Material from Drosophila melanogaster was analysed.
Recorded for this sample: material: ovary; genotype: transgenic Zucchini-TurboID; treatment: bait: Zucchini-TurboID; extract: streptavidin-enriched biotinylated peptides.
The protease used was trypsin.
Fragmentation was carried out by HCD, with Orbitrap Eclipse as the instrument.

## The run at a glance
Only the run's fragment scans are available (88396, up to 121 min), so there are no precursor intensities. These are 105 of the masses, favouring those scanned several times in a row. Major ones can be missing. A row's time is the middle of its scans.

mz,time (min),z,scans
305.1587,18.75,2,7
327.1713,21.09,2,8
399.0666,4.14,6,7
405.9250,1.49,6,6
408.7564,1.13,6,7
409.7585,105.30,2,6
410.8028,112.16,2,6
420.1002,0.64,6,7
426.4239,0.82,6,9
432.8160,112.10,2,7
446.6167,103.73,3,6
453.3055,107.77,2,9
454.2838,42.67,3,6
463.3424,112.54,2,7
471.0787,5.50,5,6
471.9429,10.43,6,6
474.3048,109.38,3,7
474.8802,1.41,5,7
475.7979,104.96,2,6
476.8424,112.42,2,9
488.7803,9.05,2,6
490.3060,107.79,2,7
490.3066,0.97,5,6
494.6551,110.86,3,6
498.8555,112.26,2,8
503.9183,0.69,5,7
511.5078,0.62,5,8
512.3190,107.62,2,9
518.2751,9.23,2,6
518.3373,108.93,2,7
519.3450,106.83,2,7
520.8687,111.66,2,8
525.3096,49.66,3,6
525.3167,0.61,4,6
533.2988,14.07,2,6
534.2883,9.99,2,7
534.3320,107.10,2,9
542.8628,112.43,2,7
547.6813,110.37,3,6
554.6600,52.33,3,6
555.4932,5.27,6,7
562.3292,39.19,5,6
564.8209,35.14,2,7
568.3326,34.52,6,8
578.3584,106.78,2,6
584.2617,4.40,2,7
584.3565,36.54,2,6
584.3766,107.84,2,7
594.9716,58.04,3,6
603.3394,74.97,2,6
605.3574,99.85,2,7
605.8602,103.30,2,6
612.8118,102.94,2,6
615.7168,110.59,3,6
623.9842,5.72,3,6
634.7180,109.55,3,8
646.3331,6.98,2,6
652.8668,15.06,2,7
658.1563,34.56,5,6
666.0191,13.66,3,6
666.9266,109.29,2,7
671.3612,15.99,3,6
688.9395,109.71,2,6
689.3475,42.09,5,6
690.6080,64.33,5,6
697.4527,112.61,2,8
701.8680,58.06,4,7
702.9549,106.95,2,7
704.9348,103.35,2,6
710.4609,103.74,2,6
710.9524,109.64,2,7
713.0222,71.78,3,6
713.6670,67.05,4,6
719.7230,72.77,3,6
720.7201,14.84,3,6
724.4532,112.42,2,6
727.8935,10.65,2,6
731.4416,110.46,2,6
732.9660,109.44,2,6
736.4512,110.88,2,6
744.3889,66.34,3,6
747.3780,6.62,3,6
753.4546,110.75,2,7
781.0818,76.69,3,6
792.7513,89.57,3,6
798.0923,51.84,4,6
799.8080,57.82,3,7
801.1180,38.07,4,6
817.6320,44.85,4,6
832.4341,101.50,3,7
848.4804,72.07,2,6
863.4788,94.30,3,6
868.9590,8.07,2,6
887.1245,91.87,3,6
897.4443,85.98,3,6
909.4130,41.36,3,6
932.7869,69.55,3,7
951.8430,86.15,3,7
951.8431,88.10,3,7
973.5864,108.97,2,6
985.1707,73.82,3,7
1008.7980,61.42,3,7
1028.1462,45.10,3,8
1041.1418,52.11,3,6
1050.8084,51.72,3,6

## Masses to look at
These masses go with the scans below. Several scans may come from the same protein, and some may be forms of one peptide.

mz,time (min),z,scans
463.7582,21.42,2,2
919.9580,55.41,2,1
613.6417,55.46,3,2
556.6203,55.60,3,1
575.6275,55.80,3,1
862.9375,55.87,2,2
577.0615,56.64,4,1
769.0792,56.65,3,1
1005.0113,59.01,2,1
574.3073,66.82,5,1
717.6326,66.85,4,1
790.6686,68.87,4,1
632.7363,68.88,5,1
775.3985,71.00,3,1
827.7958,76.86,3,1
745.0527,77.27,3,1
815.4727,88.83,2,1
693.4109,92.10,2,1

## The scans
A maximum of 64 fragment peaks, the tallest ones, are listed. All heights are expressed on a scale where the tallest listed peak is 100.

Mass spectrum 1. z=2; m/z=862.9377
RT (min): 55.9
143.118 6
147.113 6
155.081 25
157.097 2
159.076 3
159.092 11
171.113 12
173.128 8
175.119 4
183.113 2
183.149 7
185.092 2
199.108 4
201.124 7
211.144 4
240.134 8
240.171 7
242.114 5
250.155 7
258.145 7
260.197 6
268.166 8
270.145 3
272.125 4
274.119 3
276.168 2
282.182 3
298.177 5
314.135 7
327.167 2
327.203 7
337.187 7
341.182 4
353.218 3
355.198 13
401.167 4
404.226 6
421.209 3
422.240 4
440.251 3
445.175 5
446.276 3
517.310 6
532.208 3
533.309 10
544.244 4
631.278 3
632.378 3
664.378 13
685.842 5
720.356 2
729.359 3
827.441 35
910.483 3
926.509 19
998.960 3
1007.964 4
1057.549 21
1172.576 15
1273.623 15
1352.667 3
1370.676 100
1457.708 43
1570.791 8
Matched peaks: 175.119 = y1 +R | 276.168 = y2 +T | 404.226 = y3 +Q | 517.310 = y4 +I | 664.378 = y5 +F | 827.441 = y6 +Y | 926.509 = y7 +V | 1057.549 = y8 +M | 1172.576 = y9 +D | 1273.623 = y10 +T | 1370.676 = y11 +P | 685.842 = y11²⁺ | 1457.708 = y12 +S | 729.359 = y12²⁺ | 1570.791 = y13 +I | 155.081 = b2 +GP | 268.166 = b3 +I | 355.198 = b4 +S | 1352.667 = y11-H2O | 720.356 = y12-H2O²⁺ | 250.155 = b3-H2O | 337.187 = b4-H2O | 240.171 = a3 | 327.203 = a4 | 157.097 = SP-CO internal | 171.113 = PT-CO internal | 173.128 = IS-CO internal | 183.113 = IS-H2O internal | 183.149 = PI-CO internal | 185.092 = SP internal | 199.108 = PT internal | 201.124 = IS internal | 211.144 = PI internal | 298.177 = PIS internal | 314.135 = PTD internal | 401.167 = SPTD internal | 445.175 = PTDM internal | 544.244 = PTDMV internal
Assignment: GPISPTDMVYFIQTR [99%]
Protein: Jabba, isoform C (Jabba, B7YZK5)

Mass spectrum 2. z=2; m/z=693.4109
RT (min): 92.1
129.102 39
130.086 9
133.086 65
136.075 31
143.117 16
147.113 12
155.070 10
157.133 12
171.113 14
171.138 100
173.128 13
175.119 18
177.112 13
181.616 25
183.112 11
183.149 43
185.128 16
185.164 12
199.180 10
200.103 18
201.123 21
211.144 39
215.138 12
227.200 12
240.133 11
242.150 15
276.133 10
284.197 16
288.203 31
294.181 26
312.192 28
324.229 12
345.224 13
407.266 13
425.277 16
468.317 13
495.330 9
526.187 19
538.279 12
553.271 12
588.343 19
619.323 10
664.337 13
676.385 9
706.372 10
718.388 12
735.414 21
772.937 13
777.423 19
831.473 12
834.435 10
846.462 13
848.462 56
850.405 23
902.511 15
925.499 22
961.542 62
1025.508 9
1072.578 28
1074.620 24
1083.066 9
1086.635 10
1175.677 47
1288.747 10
Matched peaks: 175.119 = y1 +R | 288.203 = y2 +L | 664.337 = y5 +FND | 777.423 = y6 +I | 848.462 = y7 +A | 961.542 = y8 +L | 1074.620 = y9 +I | 1175.677 = y10 +T | 588.343 = y10²⁺ | 1288.747 = y11 +L | 211.144 = b2 +PL | 312.192 = b3 +T | 425.277 = b4 +I | 294.181 = b3-H2O | 407.266 = b4-H2O | 183.149 = a2 | 284.197 = a3
Assignment: PLTILAIFNDLR [99%]
Protein: Sodium/hydrogen exchanger (B5RIF8)

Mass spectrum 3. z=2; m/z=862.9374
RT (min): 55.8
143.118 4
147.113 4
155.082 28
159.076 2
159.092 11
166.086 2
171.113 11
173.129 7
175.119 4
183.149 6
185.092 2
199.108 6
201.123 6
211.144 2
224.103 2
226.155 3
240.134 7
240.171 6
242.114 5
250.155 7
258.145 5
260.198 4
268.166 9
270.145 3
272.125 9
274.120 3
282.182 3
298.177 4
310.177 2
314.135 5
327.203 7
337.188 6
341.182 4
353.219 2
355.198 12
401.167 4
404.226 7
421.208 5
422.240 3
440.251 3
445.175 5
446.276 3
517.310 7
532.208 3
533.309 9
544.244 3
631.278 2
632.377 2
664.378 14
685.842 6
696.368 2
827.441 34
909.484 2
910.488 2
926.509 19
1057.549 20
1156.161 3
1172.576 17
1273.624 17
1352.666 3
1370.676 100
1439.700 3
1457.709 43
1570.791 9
Same precursor as scan 1 and at about the same time. Shared peaks include that scan's y7, y8, y9, y10, y11, y11²⁺, y12 and y13.
Matched peaks: 175.119 = y1 +R | 404.226 = y3 +QT | 517.310 = y4 +I | 664.378 = y5 +F | 827.441 = y6 +Y | 926.509 = y7 +V | 1057.549 = y8 +M | 1172.576 = y9 +D | 1273.624 = y10 +T | 1370.676 = y11 +P | 685.842 = y11²⁺ | 1457.709 = y12 +S | 1570.791 = y13 +I | 155.082 = b2 +GP | 268.166 = b3 +I | 355.198 = b4 +S | 909.484 = y7-NH3 | 1352.666 = y11-H2O | 1439.700 = y12-H2O | 250.155 = b3-H2O | 337.188 = b4-H2O | 240.171 = a3 | 327.203 = a4 | 171.113 = PT-CO internal | 173.129 = IS-CO internal | 183.149 = PI-CO internal | 185.092 = SP internal | 199.108 = PT internal | 201.123 = IS internal | 211.144 = PI internal | 298.177 = PIS internal | 314.135 = PTD internal | 401.167 = SPTD internal | 445.175 = PTDM internal | 544.244 = PTDMV internal | 910.488 = y7-NH3 isotope
Assignment: GPISPTDMVYFIQTR [99%]
Protein: Jabba, isoform C (Jabba, B7YZK5)

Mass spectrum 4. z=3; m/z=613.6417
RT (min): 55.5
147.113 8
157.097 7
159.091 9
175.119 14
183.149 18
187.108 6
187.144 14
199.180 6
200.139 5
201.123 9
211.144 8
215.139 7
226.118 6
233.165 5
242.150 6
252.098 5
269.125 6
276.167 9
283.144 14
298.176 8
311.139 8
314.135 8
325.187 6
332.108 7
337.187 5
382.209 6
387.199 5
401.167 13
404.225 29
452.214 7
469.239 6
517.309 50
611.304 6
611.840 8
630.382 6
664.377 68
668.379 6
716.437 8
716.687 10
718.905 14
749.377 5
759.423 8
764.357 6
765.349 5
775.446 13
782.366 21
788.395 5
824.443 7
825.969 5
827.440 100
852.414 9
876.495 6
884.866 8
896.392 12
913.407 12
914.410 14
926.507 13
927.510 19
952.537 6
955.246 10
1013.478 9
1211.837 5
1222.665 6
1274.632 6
Against scan 1, this peptide measures about 114.04 Da heavier. The peaks in common include that scan's y1, y2, y3, y4, y5, y6 and y7. Shifted by that mass: that scan's b2 to 269.125 (b3 here), b3 to 382.209 (b4 here), b4 to 469.239 (b5 here).
Matched peaks: 175.119 = y1 +R | 276.167 = y2 +T | 404.225 = y3 +Q | 517.309 = y4 +I | 664.377 = y5 +F | 827.440 = y6 +Y | 926.507 = y7 +V | 269.125 = b3 +NGP | 382.209 = b4 +I | 469.239 = b5 +S | 782.366 = b8 +PTD | 913.407 = b9 +M | 387.199 = y3-NH3 | 252.098 = b3-NH3 | 452.214 = b5-NH3 | 764.357 = b8-H2O | 183.149 = PI-CO internal | 201.123 = IS internal | 211.144 = PI internal | 242.150 = IQ internal | 283.144 = YF-CO internal | 298.176 = PIS internal | 311.139 = YF internal | 314.135 = PTD internal | 401.167 = SPTD internal | 611.304 = PISPTD internal
Assignment: NGPISPTDMVYFIQTR [99%]
Protein: Jabba, isoform C (Jabba, B7YZK5)

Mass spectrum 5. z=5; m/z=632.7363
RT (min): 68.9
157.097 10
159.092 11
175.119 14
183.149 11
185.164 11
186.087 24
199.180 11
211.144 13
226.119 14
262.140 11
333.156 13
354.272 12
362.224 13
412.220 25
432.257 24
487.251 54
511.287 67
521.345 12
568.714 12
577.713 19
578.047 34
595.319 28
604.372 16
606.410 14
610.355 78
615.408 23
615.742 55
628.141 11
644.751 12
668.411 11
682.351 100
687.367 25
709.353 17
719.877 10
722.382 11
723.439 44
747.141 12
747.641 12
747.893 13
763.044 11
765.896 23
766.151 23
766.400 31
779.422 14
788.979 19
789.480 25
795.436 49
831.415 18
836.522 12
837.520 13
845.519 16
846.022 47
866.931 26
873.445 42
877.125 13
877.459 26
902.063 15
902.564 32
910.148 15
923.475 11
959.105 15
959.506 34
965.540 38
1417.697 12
Matched peaks: 262.140 = y2 +DK | 487.251 = y4 +PQ | 687.367 = y6 +SL | 873.445 = y7 +W | 1417.697 = y12 | 709.353 = y12²⁺ | 765.896 = y13²⁺ +I | 831.415 = y14²⁺ +M | 866.931 = y15²⁺ +A | 923.475 = y16²⁺ +L | 877.125 = y23³⁺ | 910.148 = y24³⁺ +V | 157.097 = b2 +VG | 333.156 = GQF internal | 159.092 = immonium W | 766.400 = y13²⁺ isotope | 877.459 = y23³⁺ isotope
Assignment: VGQFVIERADKALAMIEDTAKWSLPQDK [90%]
Protein: Jabba, isoform C (Jabba, B7YZK5)

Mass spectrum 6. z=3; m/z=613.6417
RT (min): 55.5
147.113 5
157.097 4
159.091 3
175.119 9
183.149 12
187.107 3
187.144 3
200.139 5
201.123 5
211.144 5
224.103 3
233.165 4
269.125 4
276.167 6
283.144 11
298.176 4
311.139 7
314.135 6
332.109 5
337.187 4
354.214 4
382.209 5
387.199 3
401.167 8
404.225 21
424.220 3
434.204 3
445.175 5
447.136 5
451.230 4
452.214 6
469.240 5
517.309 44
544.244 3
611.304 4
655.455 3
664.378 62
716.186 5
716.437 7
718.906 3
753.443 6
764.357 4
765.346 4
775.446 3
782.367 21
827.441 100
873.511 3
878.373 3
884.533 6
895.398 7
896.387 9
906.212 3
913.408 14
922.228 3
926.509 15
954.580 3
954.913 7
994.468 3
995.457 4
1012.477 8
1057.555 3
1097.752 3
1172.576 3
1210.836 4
Same precursor as scan 4 and at about the same time. Shared peaks include scan 4's b9, y1, y2, y3, y4, y5, y6 and y7.
Matched peaks: 175.119 = y1 +R | 276.167 = y2 +T | 404.225 = y3 +Q | 517.309 = y4 +I | 664.378 = y5 +F | 827.441 = y6 +Y | 926.509 = y7 +V | 1057.555 = y8 +M | 1172.576 = y9 +D | 269.125 = b3 +NGP | 382.209 = b4 +I | 469.240 = b5 +S | 782.367 = b8 +PTD | 913.408 = b9 +M | 1012.477 = b10 +V | 387.199 = y3-NH3 | 451.230 = b5-H2O | 452.214 = b5-NH3 | 764.357 = b8-H2O | 765.346 = b8-NH3 | 895.398 = b9-H2O | 896.387 = b9-NH3 | 994.468 = b10-H2O | 995.457 = b10-NH3 | 354.214 = a4 | 183.149 = PI-CO internal | 201.123 = IS internal | 211.144 = PI internal | 283.144 = YF-CO internal | 298.176 = PIS internal | 311.139 = YF internal | 314.135 = PTD internal | 401.167 = SPTD internal | 424.220 = YFI internal | 445.175 = PTDM internal | 544.244 = PTDMV internal | 611.304 = PISPTD internal
Assignment: NGPISPTDMVYFIQTR [99%]
Protein: Jabba, isoform C (Jabba, B7YZK5)

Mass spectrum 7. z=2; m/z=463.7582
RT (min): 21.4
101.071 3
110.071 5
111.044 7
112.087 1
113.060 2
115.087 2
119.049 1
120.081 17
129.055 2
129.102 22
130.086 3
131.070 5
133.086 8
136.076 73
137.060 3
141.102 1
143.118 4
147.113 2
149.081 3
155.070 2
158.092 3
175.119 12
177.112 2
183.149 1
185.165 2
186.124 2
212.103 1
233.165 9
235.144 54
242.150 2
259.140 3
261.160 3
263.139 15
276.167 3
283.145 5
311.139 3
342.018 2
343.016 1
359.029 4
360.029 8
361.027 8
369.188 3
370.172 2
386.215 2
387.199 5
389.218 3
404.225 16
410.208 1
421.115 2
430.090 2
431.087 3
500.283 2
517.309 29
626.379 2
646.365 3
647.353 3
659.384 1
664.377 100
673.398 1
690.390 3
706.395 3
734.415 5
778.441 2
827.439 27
Against scan 3, this peptide measures about 798.36 Da lighter. The peaks in common include scan 3's y1, y3, y4, y5 and y6.
Matched peaks: 175.119 = y1 +R | 276.167 = y2 +T | 404.225 = y3 +Q | 517.309 = y4 +I | 664.377 = y5 +F | 827.439 = y6 +Y | 263.139 = b2 +VY | 410.208 = b3 +F | 158.092 = y1-NH3 | 259.140 = y2-NH3 | 386.215 = y3-H2O | 387.199 = y3-NH3 | 500.283 = y4-NH3 | 646.365 = y5-H2O | 647.353 = y5-NH3 | 235.144 = a2 | 233.165 = FI-CO internal | 242.150 = IQ internal | 261.160 = FI internal | 283.145 = YF-CO internal | 311.139 = YF internal | 389.218 = FIQ internal | 101.071 = immonium Q | 112.087 = immonium R-NH3 | 120.081 = immonium F | 136.076 = immonium Y
Assignment: VYFIQTR [99%]
Protein: Jabba, isoform C (Jabba, B7YZK5)

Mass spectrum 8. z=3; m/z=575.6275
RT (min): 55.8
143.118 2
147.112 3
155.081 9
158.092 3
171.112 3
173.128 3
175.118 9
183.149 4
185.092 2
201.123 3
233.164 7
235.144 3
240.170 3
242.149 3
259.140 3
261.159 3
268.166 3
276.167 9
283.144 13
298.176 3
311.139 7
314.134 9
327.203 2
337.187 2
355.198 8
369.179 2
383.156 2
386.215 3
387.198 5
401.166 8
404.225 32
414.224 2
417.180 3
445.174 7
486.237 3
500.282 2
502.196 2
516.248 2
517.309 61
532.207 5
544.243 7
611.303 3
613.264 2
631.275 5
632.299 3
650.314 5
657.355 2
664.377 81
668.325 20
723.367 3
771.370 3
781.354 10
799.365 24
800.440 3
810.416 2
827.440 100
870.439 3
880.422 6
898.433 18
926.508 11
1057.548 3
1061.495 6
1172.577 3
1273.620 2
The same neutral mass as scan 1, in a different charge state and at about the same time. The peaks in common include scan 1's y3, y4, y5, y6, y7, y8, y9 and y10.
Matched peaks: 175.118 = y1 +R | 276.167 = y2 +T | 404.225 = y3 +Q | 517.309 = y4 +I | 664.377 = y5 +F | 827.440 = y6 +Y | 414.224 = y6²⁺ | 926.508 = y7 +V | 1057.548 = y8 +M | 1172.577 = y9 +D | 1273.620 = y10 +T | 155.081 = b2 +GP | 268.166 = b3 +I | 355.198 = b4 +S | 668.325 = b7 +PTD | 799.365 = b8 +M | 898.433 = b9 +V | 1061.495 = b10 +Y | 158.092 = y1-NH3 | 259.140 = y2-NH3 | 386.215 = y3-H2O | 387.198 = y3-NH3 | 500.282 = y4-NH3 | 810.416 = y6-NH3 | 337.187 = b4-H2O | 650.314 = b7-H2O | 781.354 = b8-H2O | 880.422 = b9-H2O | 240.170 = a3 | 327.203 = a4 | 771.370 = a8 | 870.439 = a9 | 173.128 = IS-CO internal | 185.092 = SP internal | 201.123 = IS internal | 233.164 = FI-CO internal | 242.149 = IQ internal | 261.159 = FI internal | 283.144 = YF-CO internal | 298.176 = PIS internal | 311.139 = YF internal | 314.134 = PTD internal | 401.166 = SPTD internal | 445.174 = PTDM internal | 544.243 = PTDMV internal | 611.303 = PISPTD internal
Assignment: GPISPTDMVYFIQTR [99%]
Protein: Jabba, isoform C (Jabba, B7YZK5)

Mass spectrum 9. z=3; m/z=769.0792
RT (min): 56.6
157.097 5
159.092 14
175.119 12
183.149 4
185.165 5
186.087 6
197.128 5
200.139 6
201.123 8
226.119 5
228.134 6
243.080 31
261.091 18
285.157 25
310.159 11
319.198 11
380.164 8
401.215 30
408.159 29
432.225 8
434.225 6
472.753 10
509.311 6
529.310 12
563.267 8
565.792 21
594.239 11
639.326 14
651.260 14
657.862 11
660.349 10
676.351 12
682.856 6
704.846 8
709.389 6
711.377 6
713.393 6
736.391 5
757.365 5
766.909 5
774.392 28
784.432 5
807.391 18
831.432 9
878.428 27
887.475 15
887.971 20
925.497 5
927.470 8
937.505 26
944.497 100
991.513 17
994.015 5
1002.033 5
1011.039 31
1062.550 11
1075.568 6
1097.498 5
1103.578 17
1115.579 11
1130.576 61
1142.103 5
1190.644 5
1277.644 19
Matched peaks: 319.198 = y3 +TAK | 434.225 = y4 +D | 563.267 = y5 +E | 676.351 = y6 +I | 807.391 = y7 +M | 878.428 = y8 +A | 991.513 = y9 +L | 1062.550 = y10 +A | 1190.644 = y11 +K | 766.909 = y14²⁺ +RAD | 831.432 = y15²⁺ +E | 887.971 = y16²⁺ +I | 937.505 = y17²⁺ +V | 1011.039 = y18²⁺ +F | 1103.578 = y20²⁺ +GQ | 157.097 = b2 +VG | 285.157 = b3 +Q | 432.225 = b4 +F | 1115.579 = b10 | 657.862 = b12²⁺ +KA | 994.015 = b18²⁺ | 200.139 = y2-H2O | 201.123 = y2-NH3 | 1002.033 = y18-H2O²⁺
Assignment: VGQFVIERADKALAMIEDTAK [99%]
Protein: Jabba, isoform C (Jabba, B7YZK5)

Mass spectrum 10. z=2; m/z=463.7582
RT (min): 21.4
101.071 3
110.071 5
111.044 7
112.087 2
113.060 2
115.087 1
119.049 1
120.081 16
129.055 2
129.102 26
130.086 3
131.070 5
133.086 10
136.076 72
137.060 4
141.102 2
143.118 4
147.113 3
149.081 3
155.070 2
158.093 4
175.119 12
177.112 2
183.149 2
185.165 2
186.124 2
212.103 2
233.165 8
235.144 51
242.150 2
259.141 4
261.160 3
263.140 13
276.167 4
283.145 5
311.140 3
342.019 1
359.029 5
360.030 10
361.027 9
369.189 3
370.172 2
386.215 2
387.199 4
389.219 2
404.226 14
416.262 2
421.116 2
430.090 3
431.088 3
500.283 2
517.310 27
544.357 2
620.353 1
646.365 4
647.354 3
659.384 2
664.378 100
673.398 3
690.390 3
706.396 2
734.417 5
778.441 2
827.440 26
Same precursor as scan 7 and at about the same time. Shared peaks include scan 7's b2, y1, y2, y3, y4, y5 and y6.
Matched peaks: 175.119 = y1 +R | 276.167 = y2 +T | 404.226 = y3 +Q | 517.310 = y4 +I | 664.378 = y5 +F | 827.440 = y6 +Y | 263.140 = b2 +VY | 158.093 = y1-NH3 | 259.141 = y2-NH3 | 386.215 = y3-H2O | 387.199 = y3-NH3 | 500.283 = y4-NH3 | 646.365 = y5-H2O | 647.354 = y5-NH3 | 235.144 = a2 | 233.165 = FI-CO internal | 242.150 = IQ internal | 261.160 = FI internal | 283.145 = YF-CO internal | 311.140 = YF internal | 389.219 = FIQ internal | 101.071 = immonium Q | 112.087 = immonium R-NH3 | 120.081 = immonium F | 136.076 = immonium Y
Assignment: VYFIQTR [99%]
Protein: Jabba, isoform C (Jabba, B7YZK5)

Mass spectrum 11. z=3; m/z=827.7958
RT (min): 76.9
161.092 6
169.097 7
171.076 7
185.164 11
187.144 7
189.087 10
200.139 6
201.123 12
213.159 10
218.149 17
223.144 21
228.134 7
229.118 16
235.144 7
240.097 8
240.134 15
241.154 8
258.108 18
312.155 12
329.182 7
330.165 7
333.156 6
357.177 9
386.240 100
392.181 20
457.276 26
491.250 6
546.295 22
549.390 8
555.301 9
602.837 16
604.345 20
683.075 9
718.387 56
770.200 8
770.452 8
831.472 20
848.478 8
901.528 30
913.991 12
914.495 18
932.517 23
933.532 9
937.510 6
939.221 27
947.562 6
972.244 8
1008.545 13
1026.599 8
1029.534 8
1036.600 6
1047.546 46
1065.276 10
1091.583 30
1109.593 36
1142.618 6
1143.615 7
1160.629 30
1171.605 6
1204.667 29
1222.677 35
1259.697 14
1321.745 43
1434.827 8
Matched peaks: 218.149 = y2 +AK | 386.240 = y4 +PA | 457.276 = y5 +A | 604.345 = y6 +F | 718.387 = y7 +N | 831.472 = y8 +I | 932.517 = y9 +T | 1047.546 = y10 +D | 1160.629 = y11 +L | 1259.697 = y12 +V | 189.087 = b2 +ST | 937.510 = b9 | 1008.545 = b10 +A | 1109.593 = b11 +T | 555.301 = b11²⁺ | 1222.677 = b12 +I | 1321.745 = b13 +V | 1434.827 = b14 +L | 200.139 = y2-H2O | 201.123 = y2-NH3 | 1029.534 = y10-H2O | 1142.618 = y11-H2O | 171.076 = b2-H2O | 258.108 = b3-H2O | 357.177 = b4-H2O | 1091.583 = b11-H2O | 546.295 = b11-H2O²⁺ | 1204.667 = b12-H2O | 602.837 = b12-H2O²⁺ | 161.092 = a2 | 169.097 = AP internal | 185.164 = IV-CO internal | 213.159 = IV internal | 228.134 = IN internal | 229.118 = LD internal | 240.134 = APA internal | 312.155 = LDT-H2O internal | 329.182 = TIN internal | 330.165 = LDT internal | 333.156 = NFA internal | 1143.615 = y11-H2O isotope
Assignment: STSVAQLLHATIVLDTINFAPAAK [99%]
Protein: EG:152A3.5 protein (Fbgn0003116;pn protein) (pn, O18399)

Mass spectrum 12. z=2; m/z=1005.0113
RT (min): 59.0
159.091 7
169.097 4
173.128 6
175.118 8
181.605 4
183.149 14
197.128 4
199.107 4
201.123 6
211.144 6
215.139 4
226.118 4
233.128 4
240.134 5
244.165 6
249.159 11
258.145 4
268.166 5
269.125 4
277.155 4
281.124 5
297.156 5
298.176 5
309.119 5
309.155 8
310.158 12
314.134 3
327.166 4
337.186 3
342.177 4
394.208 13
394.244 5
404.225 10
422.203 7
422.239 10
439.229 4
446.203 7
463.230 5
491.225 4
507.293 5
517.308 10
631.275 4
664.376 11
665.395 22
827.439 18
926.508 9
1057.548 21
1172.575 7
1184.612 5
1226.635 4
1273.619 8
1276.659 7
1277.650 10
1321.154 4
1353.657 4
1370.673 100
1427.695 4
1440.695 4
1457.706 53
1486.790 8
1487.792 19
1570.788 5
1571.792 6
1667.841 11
Against scan 4, this peptide measures about 170.10 Da heavier. Recurring here: that scan's y1, y3, y4, y5, y6 and y7. Moved by the same mass: scan 4's b3 to 439.229 (b5 here).
Matched peaks: 175.118 = y1 +R | 404.225 = y3 +QT | 517.308 = y4 +I | 664.376 = y5 +F | 827.439 = y6 +Y | 926.508 = y7 +V | 1057.548 = y8 +M | 1172.575 = y9 +D | 1273.619 = y10 +T | 1370.673 = y11 +P | 1457.706 = y12 +S | 1570.788 = y13 +I | 1667.841 = y14 +P | 342.177 = b4 | 439.229 = b5 +P | 1353.657 = y11-NH3 | 422.203 = b5-NH3 | 173.128 = IS-CO internal | 183.149 = PI-CO internal | 199.107 = PT internal | 201.123 = IS internal | 211.144 = PI internal | 268.166 = GPI internal | 269.125 = NGP internal | 298.176 = PIS internal | 314.134 = PTD internal | 1571.792 = y13 isotope
Assignment: IGNGPISPTDMVYFIQTR [99%]
Protein: Jabba, isoform C (Jabba, B7YZK5)

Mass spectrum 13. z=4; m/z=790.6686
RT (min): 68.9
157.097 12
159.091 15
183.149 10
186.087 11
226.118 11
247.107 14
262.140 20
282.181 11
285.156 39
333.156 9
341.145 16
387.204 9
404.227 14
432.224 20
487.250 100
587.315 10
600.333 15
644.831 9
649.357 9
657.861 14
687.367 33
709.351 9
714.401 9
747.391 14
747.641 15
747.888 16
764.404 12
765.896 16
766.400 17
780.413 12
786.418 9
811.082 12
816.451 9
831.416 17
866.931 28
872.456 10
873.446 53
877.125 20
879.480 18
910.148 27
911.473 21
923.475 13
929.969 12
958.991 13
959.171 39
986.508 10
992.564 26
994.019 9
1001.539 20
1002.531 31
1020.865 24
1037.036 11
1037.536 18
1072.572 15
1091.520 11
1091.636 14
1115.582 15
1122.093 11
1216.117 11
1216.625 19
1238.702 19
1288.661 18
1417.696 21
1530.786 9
The same neutral mass as scan 5, at another charge and at about the same time. Shared peaks include scan 5's y12, y12²⁺, y13²⁺, y14²⁺, y15²⁺, y16²⁺, y23³⁺ and y24³⁺.
Matched peaks: 262.140 = y2 +DK | 487.250 = y4 +PQ | 600.333 = y5 +L | 687.367 = y6 +S | 873.446 = y7 +W | 1001.539 = y8 +K | 1072.572 = y9 +A | 587.315 = y10²⁺ +T | 1288.661 = y11 +D | 644.831 = y11²⁺ | 1417.696 = y12 +E | 709.351 = y12²⁺ | 1530.786 = y13 +I | 765.896 = y13²⁺ | 831.416 = y14²⁺ +M | 866.931 = y15²⁺ +A | 923.475 = y16²⁺ +L | 958.991 = y17²⁺ +A | 877.125 = y23³⁺ | 910.148 = y24³⁺ +V | 959.171 = y25³⁺ +F | 1020.865 = y27³⁺ +GQ | 157.097 = b2 +VG | 285.156 = b3 +Q | 432.224 = b4 +F | 1115.582 = b10 | 657.861 = b12²⁺ +KA | 714.401 = b13²⁺ +L | 994.019 = b18²⁺ | 404.227 = a4 | 786.418 = parent-NH3⁴⁺ | 186.087 = GQ internal | 226.118 = PQ internal | 333.156 = GQF internal | 341.145 = PQD internal | 387.204 = WSL internal | 159.091 = immonium W | 766.400 = y13²⁺ isotope
Assignment: VGQFVIERADKALAMIEDTAKWSLPQDK [99%]
Protein: Jabba, isoform C (Jabba, B7YZK5)

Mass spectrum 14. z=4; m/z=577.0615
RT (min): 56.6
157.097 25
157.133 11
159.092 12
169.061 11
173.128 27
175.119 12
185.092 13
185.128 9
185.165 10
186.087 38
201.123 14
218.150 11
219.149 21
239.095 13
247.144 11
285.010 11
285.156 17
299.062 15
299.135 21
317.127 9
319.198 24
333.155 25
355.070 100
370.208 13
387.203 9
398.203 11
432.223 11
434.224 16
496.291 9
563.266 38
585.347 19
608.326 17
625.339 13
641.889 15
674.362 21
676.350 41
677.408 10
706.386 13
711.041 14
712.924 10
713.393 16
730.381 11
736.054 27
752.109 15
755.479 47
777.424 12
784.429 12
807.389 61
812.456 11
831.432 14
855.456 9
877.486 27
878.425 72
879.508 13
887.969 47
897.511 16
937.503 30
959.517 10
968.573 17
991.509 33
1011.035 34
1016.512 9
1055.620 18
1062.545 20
Same neutral mass as scan 9, in a different charge state and at about the same time. The peaks in common include scan 9's y7, y8, y9, y10, y15²⁺, y16²⁺, y17²⁺ and y18²⁺.
Matched peaks: 218.150 = y2 +AK | 319.198 = y3 +T | 434.224 = y4 +D | 563.266 = y5 +E | 676.350 = y6 +I | 807.389 = y7 +M | 878.425 = y8 +A | 991.509 = y9 +L | 1062.545 = y10 +A | 831.432 = y15²⁺ | 887.969 = y16²⁺ +I | 937.503 = y17²⁺ +V | 625.339 = y17³⁺ | 1011.035 = y18²⁺ +F | 674.362 = y18³⁺ | 736.054 = y20³⁺ +GQ | 157.097 = b2 +VG | 285.156 = b3 +Q | 432.223 = b4 +F | 201.123 = y2-NH3 | 157.133 = AL-CO internal | 185.128 = AL internal | 186.087 = GQ internal | 219.149 = FV-CO internal | 247.144 = FV internal | 333.155 = GQF internal | 387.203 = ALAM internal
Assignment: VGQFVIERADKALAMIEDTAK [99%]
Protein: Jabba, isoform C (Jabba, B7YZK5)

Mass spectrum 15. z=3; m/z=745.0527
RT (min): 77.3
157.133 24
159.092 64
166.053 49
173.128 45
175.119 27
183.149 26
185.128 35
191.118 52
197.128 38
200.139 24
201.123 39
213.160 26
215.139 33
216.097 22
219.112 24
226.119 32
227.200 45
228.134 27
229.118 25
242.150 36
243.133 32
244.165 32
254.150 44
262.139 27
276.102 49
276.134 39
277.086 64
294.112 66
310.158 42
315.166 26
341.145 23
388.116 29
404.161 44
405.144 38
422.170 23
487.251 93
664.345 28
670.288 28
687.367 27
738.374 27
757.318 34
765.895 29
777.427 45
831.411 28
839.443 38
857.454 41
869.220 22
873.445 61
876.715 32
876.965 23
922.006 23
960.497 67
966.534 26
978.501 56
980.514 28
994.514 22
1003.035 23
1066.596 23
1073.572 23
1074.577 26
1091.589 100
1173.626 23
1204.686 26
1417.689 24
Matched peaks: 262.139 = y2 +DK | 487.251 = y4 +PQ | 687.367 = y6 +SL | 873.445 = y7 +W | 1173.626 = y10 +TAK | 1417.689 = y12 +ED | 765.895 = y13²⁺ +I | 831.411 = y14²⁺ +M | 315.166 = b3 +ADK | 738.374 = parent-H2O³⁺ | 159.092 = immonium W
Assignment: ADKALAMIEDTAKWSLPQDK as its M+2 isotope [90%]
Protein: Jabba, isoform C (Jabba, B7YZK5)

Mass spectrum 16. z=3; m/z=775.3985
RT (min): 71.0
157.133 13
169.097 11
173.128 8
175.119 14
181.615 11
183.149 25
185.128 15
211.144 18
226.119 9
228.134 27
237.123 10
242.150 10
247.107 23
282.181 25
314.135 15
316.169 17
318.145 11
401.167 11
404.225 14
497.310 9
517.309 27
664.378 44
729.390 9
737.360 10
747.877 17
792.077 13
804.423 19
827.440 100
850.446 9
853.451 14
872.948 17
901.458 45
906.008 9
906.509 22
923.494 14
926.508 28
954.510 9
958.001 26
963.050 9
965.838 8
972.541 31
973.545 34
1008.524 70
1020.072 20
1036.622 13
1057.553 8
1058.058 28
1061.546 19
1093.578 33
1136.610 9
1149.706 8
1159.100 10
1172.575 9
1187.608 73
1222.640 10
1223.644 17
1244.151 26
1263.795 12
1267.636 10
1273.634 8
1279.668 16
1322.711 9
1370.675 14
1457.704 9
Relative to scan 12, the neutral mass is about 315.17 Da heavier. Recurring here: that scan's y5, y6, y7, y8, y9, y10, y11 and y12.
Matched peaks: 175.119 = y1 +R | 404.225 = y3 +QT | 517.309 = y4 +I | 664.378 = y5 +F | 827.440 = y6 +Y | 926.508 = y7 +V | 1057.553 = y8 +M | 1172.575 = y9 +D | 1273.634 = y10 +T | 1370.675 = y11 +P | 1457.704 = y12 +S | 185.128 = b2 +AL | 316.169 = b3 +M | 954.510 = b10 | 1267.636 = b13 +PTD | 737.360 = b8-NH3 | 850.446 = b9-NH3 | 157.133 = a2 | 314.135 = PTD internal | 401.167 = SPTD internal
Assignment: ALMIGNGPISPTDMVYFIQTR [99%]
Protein: Jabba, isoform C (Jabba, B7YZK5)

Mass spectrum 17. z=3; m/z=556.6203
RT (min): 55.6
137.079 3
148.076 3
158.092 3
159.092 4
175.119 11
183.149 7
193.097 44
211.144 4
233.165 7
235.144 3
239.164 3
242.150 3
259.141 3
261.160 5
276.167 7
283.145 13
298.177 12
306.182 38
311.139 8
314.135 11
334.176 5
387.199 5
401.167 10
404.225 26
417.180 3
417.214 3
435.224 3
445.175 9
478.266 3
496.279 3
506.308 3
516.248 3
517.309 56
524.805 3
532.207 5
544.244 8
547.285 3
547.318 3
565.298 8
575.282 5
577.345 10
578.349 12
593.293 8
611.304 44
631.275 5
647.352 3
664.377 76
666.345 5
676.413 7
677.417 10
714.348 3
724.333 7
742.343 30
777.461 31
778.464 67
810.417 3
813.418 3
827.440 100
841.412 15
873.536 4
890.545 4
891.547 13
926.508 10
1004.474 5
Relative to scan 3, this peptide measures about 57.02 Da lighter. The peaks in common include scan 3's y1, y3, y4, y5, y6 and y7. Shifted by that mass: scan 3's b3 to 211.144 (b2 here), b4 to 298.177 (b3 here).
Matched peaks: 175.119 = y1 +R | 276.167 = y2 +T | 404.225 = y3 +Q | 517.309 = y4 +I | 664.377 = y5 +F | 827.440 = y6 +Y | 926.508 = y7 +V | 211.144 = b2 +PI | 298.177 = b3 +S | 496.279 = b5 +PT | 611.304 = b6 +D | 742.343 = b7 +M | 841.412 = b8 +V | 1004.474 = b9 +Y | 158.092 = y1-NH3 | 259.141 = y2-NH3 | 387.199 = y3-NH3 | 647.352 = y5-NH3 | 810.417 = y6-NH3 | 478.266 = b5-H2O | 593.293 = b6-H2O | 724.333 = b7-H2O | 183.149 = a2 | 714.348 = a7 | 813.418 = a8 | 233.165 = FI-CO internal | 242.150 = IQ internal | 261.160 = FI internal | 283.145 = YF-CO internal | 311.139 = YF internal | 314.135 = PTD internal | 401.167 = SPTD internal | 445.175 = PTDM internal | 544.244 = PTDMV internal
Assignment: PISPTDMVYFIQTR [99%]
Protein: Jabba, isoform C (Jabba, B7YZK5)

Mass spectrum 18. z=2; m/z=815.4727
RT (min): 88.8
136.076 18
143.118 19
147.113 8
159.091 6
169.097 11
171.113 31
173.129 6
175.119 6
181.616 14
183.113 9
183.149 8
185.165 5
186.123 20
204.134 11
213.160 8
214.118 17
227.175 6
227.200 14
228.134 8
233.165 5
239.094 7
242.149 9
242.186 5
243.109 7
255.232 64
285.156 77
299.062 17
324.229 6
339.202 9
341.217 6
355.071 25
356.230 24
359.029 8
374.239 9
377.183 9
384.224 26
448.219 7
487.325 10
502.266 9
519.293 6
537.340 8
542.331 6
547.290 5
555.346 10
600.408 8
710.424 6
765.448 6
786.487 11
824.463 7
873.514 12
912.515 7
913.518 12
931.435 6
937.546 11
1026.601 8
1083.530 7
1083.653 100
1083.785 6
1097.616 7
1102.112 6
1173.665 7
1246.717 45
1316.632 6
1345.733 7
Matched peaks: 147.113 = y1 +K | 374.239 = y3 +NI | 487.325 = y4 +L | 600.408 = y5 +L | 786.487 = y6 +W | 873.514 = y7 +S | 1083.653 = y9 +PL | 542.331 = y9²⁺ | 1246.717 = y10 +Y | 171.113 = b2 +AV | 285.156 = b3 +N | 384.224 = b4 +V | 547.290 = b5 +Y | 242.186 = y2-H2O | 356.230 = y3-H2O | 143.118 = a2 | 519.293 = a5 | 186.123 = VN-CO internal | 214.118 = VN internal | 227.175 = LL internal | 228.134 = LN internal | 341.217 = LLN internal | 377.183 = NVY internal | 710.424 = PLSWLL internal | 136.076 = immonium Y | 159.091 = immonium W
Assignment: AVNVYPLSWLLNIK [99%]
Protein: Sodium/hydrogen exchanger (B5RIF8)

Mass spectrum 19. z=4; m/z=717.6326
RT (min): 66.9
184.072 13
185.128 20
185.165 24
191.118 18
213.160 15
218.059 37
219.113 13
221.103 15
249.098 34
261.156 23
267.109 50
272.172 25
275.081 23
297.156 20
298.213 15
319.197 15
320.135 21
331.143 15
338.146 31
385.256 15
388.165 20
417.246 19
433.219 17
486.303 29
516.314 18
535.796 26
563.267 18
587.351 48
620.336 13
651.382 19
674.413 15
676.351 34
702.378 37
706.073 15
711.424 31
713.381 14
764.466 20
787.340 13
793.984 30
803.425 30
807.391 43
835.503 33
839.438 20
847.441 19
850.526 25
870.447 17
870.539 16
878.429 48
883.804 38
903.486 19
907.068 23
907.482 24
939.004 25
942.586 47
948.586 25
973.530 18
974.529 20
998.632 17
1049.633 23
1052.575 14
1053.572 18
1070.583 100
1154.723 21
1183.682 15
Against scan 14, the neutral mass is about 562.28 Da heavier. The peaks in common include that scan's y3, y5, y6, y7 and y8. Shifted by that mass: that scan's b3 to 847.441 (b8 here).
Matched peaks: 319.197 = y3 +TAK | 563.267 = y5 +ED | 676.351 = y6 +I | 807.391 = y7 +M | 878.429 = y8 +A | 883.804 = y24³⁺ | 907.482 = y25³⁺ +A | 219.113 = b2 +FA | 847.441 = b8 | 839.438 = b15²⁺ | 903.486 = b16²⁺ +K | 939.004 = b17²⁺ +A | 191.118 = a2 | 713.381 = parent-NH3⁴⁺
Assignment: FASTRVGQFVIERADKALAMIEDTAK [90%]
Protein: Jabba, isoform C (Jabba, B7YZK5)
Probably co-isolated: EHALLAFTLGVKQLIVGVNK (3+), giving 261.156 = y2 | 267.109 = b2 | 338.146 = b3 | 417.246 = y4 | 516.314 = y5 | 870.539 = y8 | 998.632 = y9 | 1053.572 = b10 | 1154.723 = y11

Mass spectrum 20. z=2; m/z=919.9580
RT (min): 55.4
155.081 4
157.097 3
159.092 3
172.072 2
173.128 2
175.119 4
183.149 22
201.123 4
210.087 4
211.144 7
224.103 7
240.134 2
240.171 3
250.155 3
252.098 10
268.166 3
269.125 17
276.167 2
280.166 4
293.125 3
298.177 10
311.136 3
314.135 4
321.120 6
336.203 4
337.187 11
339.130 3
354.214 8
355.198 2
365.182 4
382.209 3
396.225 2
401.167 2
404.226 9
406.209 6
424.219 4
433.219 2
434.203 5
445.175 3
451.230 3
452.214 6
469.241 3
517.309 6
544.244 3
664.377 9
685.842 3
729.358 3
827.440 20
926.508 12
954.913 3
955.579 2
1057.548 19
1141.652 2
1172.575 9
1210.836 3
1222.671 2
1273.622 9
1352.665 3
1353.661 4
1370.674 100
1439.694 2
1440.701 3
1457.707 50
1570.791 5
Same neutral mass as scan 4, in a different charge state and at about the same time. The peaks in common include that scan's b5, y1, y2, y3, y4, y5, y6 and y7.
Matched peaks: 175.119 = y1 +R | 276.167 = y2 +T | 404.226 = y3 +Q | 517.309 = y4 +I | 664.377 = y5 +F | 827.440 = y6 +Y | 926.508 = y7 +V | 1057.548 = y8 +M | 1172.575 = y9 +D | 1273.622 = y10 +T | 1370.674 = y11 +P | 685.842 = y11²⁺ | 1457.707 = y12 +S | 729.358 = y12²⁺ | 1570.791 = y13 +I | 172.072 = b2 +NG | 269.125 = b3 +P | 382.209 = b4 +I | 469.241 = b5 +S | 1352.665 = y11-H2O | 1353.661 = y11-NH3 | 1439.694 = y12-H2O | 252.098 = b3-NH3 | 365.182 = b4-NH3 | 451.230 = b5-H2O | 452.214 = b5-NH3 | 354.214 = a4 | 155.081 = GP internal | 173.128 = IS-CO internal | 183.149 = PI-CO internal | 201.123 = IS internal | 211.144 = PI internal | 268.166 = GPI internal | 280.166 = PIS-H2O internal | 298.177 = PIS internal | 314.135 = PTD internal | 355.198 = GPIS internal | 401.167 = SPTD internal | 445.175 = PTDM internal | 544.244 = PTDMV internal | 1440.701 = y12-H2O isotope
Assignment: NGPISPTDMVYFIQTR [99%]
Protein: Jabba, isoform C (Jabba, B7YZK5)

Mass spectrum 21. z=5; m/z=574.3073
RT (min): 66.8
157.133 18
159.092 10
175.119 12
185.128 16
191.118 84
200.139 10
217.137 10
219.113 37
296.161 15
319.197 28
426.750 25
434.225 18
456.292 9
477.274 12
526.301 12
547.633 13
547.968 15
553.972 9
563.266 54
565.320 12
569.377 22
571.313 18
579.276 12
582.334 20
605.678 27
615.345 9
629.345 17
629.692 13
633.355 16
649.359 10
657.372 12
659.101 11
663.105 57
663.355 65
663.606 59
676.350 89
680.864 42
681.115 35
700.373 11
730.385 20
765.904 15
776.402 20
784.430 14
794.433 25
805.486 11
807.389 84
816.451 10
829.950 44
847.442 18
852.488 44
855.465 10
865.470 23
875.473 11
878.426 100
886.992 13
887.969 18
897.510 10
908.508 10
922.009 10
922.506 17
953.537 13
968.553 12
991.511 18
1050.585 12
Same neutral mass as scan 19, in a different charge state and at about the same time. Recurring here: scan 19's b2, b8, y3, y5, y6, y7 and y8.
Matched peaks: 319.197 = y3 +TAK | 434.225 = y4 +D | 563.266 = y5 +E | 676.350 = y6 +I | 807.389 = y7 +M | 878.426 = y8 +A | 991.511 = y9 +L | 887.969 = y16²⁺ | 219.113 = b2 +FA | 847.442 = b8 | 200.139 = y2-H2O | 191.118 = a2
Assignment: FASTRVGQFVIERADKALAMIEDTAK [90%]
Protein: Jabba, isoform C (Jabba, B7YZK5)

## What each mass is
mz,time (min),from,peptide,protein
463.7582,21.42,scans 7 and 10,VYFIQTR,Jabba
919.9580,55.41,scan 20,NGPISPTDMVYFIQTR,Jabba
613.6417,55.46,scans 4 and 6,NGPISPTDMVYFIQTR,Jabba
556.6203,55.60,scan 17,PISPTDMVYFIQTR,Jabba
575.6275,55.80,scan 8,GPISPTDMVYFIQTR,Jabba
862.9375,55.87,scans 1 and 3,GPISPTDMVYFIQTR,Jabba
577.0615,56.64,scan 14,VGQFVIERADKALAMIEDTAK,Jabba
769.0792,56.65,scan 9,VGQFVIERADKALAMIEDTAK,Jabba
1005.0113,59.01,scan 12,IGNGPISPTDMVYFIQTR,Jabba
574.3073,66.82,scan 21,FASTRVGQFVIERADKALAMIEDTAK,Jabba
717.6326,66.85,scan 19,FASTRVGQFVIERADKALAMIEDTAK,Jabba
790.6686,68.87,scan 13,VGQFVIERADKALAMIEDTAKWSLPQDK,Jabba
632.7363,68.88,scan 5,VGQFVIERADKALAMIEDTAKWSLPQDK,Jabba
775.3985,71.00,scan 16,ALMIGNGPISPTDMVYFIQTR,Jabba
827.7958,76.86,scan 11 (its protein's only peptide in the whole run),STSVAQLLHATIVLDTINFAPAAK,EG:152A3.5 protein (Fbgn0003116;pn protein) (O18399) (rests on one peptide)
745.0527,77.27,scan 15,ADKALAMIEDTAKWSLPQDK as its M+2 isotope,Jabba
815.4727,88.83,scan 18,AVNVYPLSWLLNIK,Sodium/hydrogen exchanger (B5RIF8)
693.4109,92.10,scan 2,PLTILAIFNDLR,Sodium/hydrogen exchanger (B5RIF8)

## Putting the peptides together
- Scans 1, 3, 4, 5, 6, 7, 8, 9, 10, 12, 13, 14, 15, 16, 17, 19, 20 and 21: 10 peptides of Jabba, isoform C (Jabba, B7YZK5). These scans cover residues 45-77 and 109-129 of its 560 residues.
- Scans 2 and 18: 2 peptides of Sodium/hydrogen exchanger (B5RIF8). These scans cover residues 280-291 and 474-487 of its 751 residues.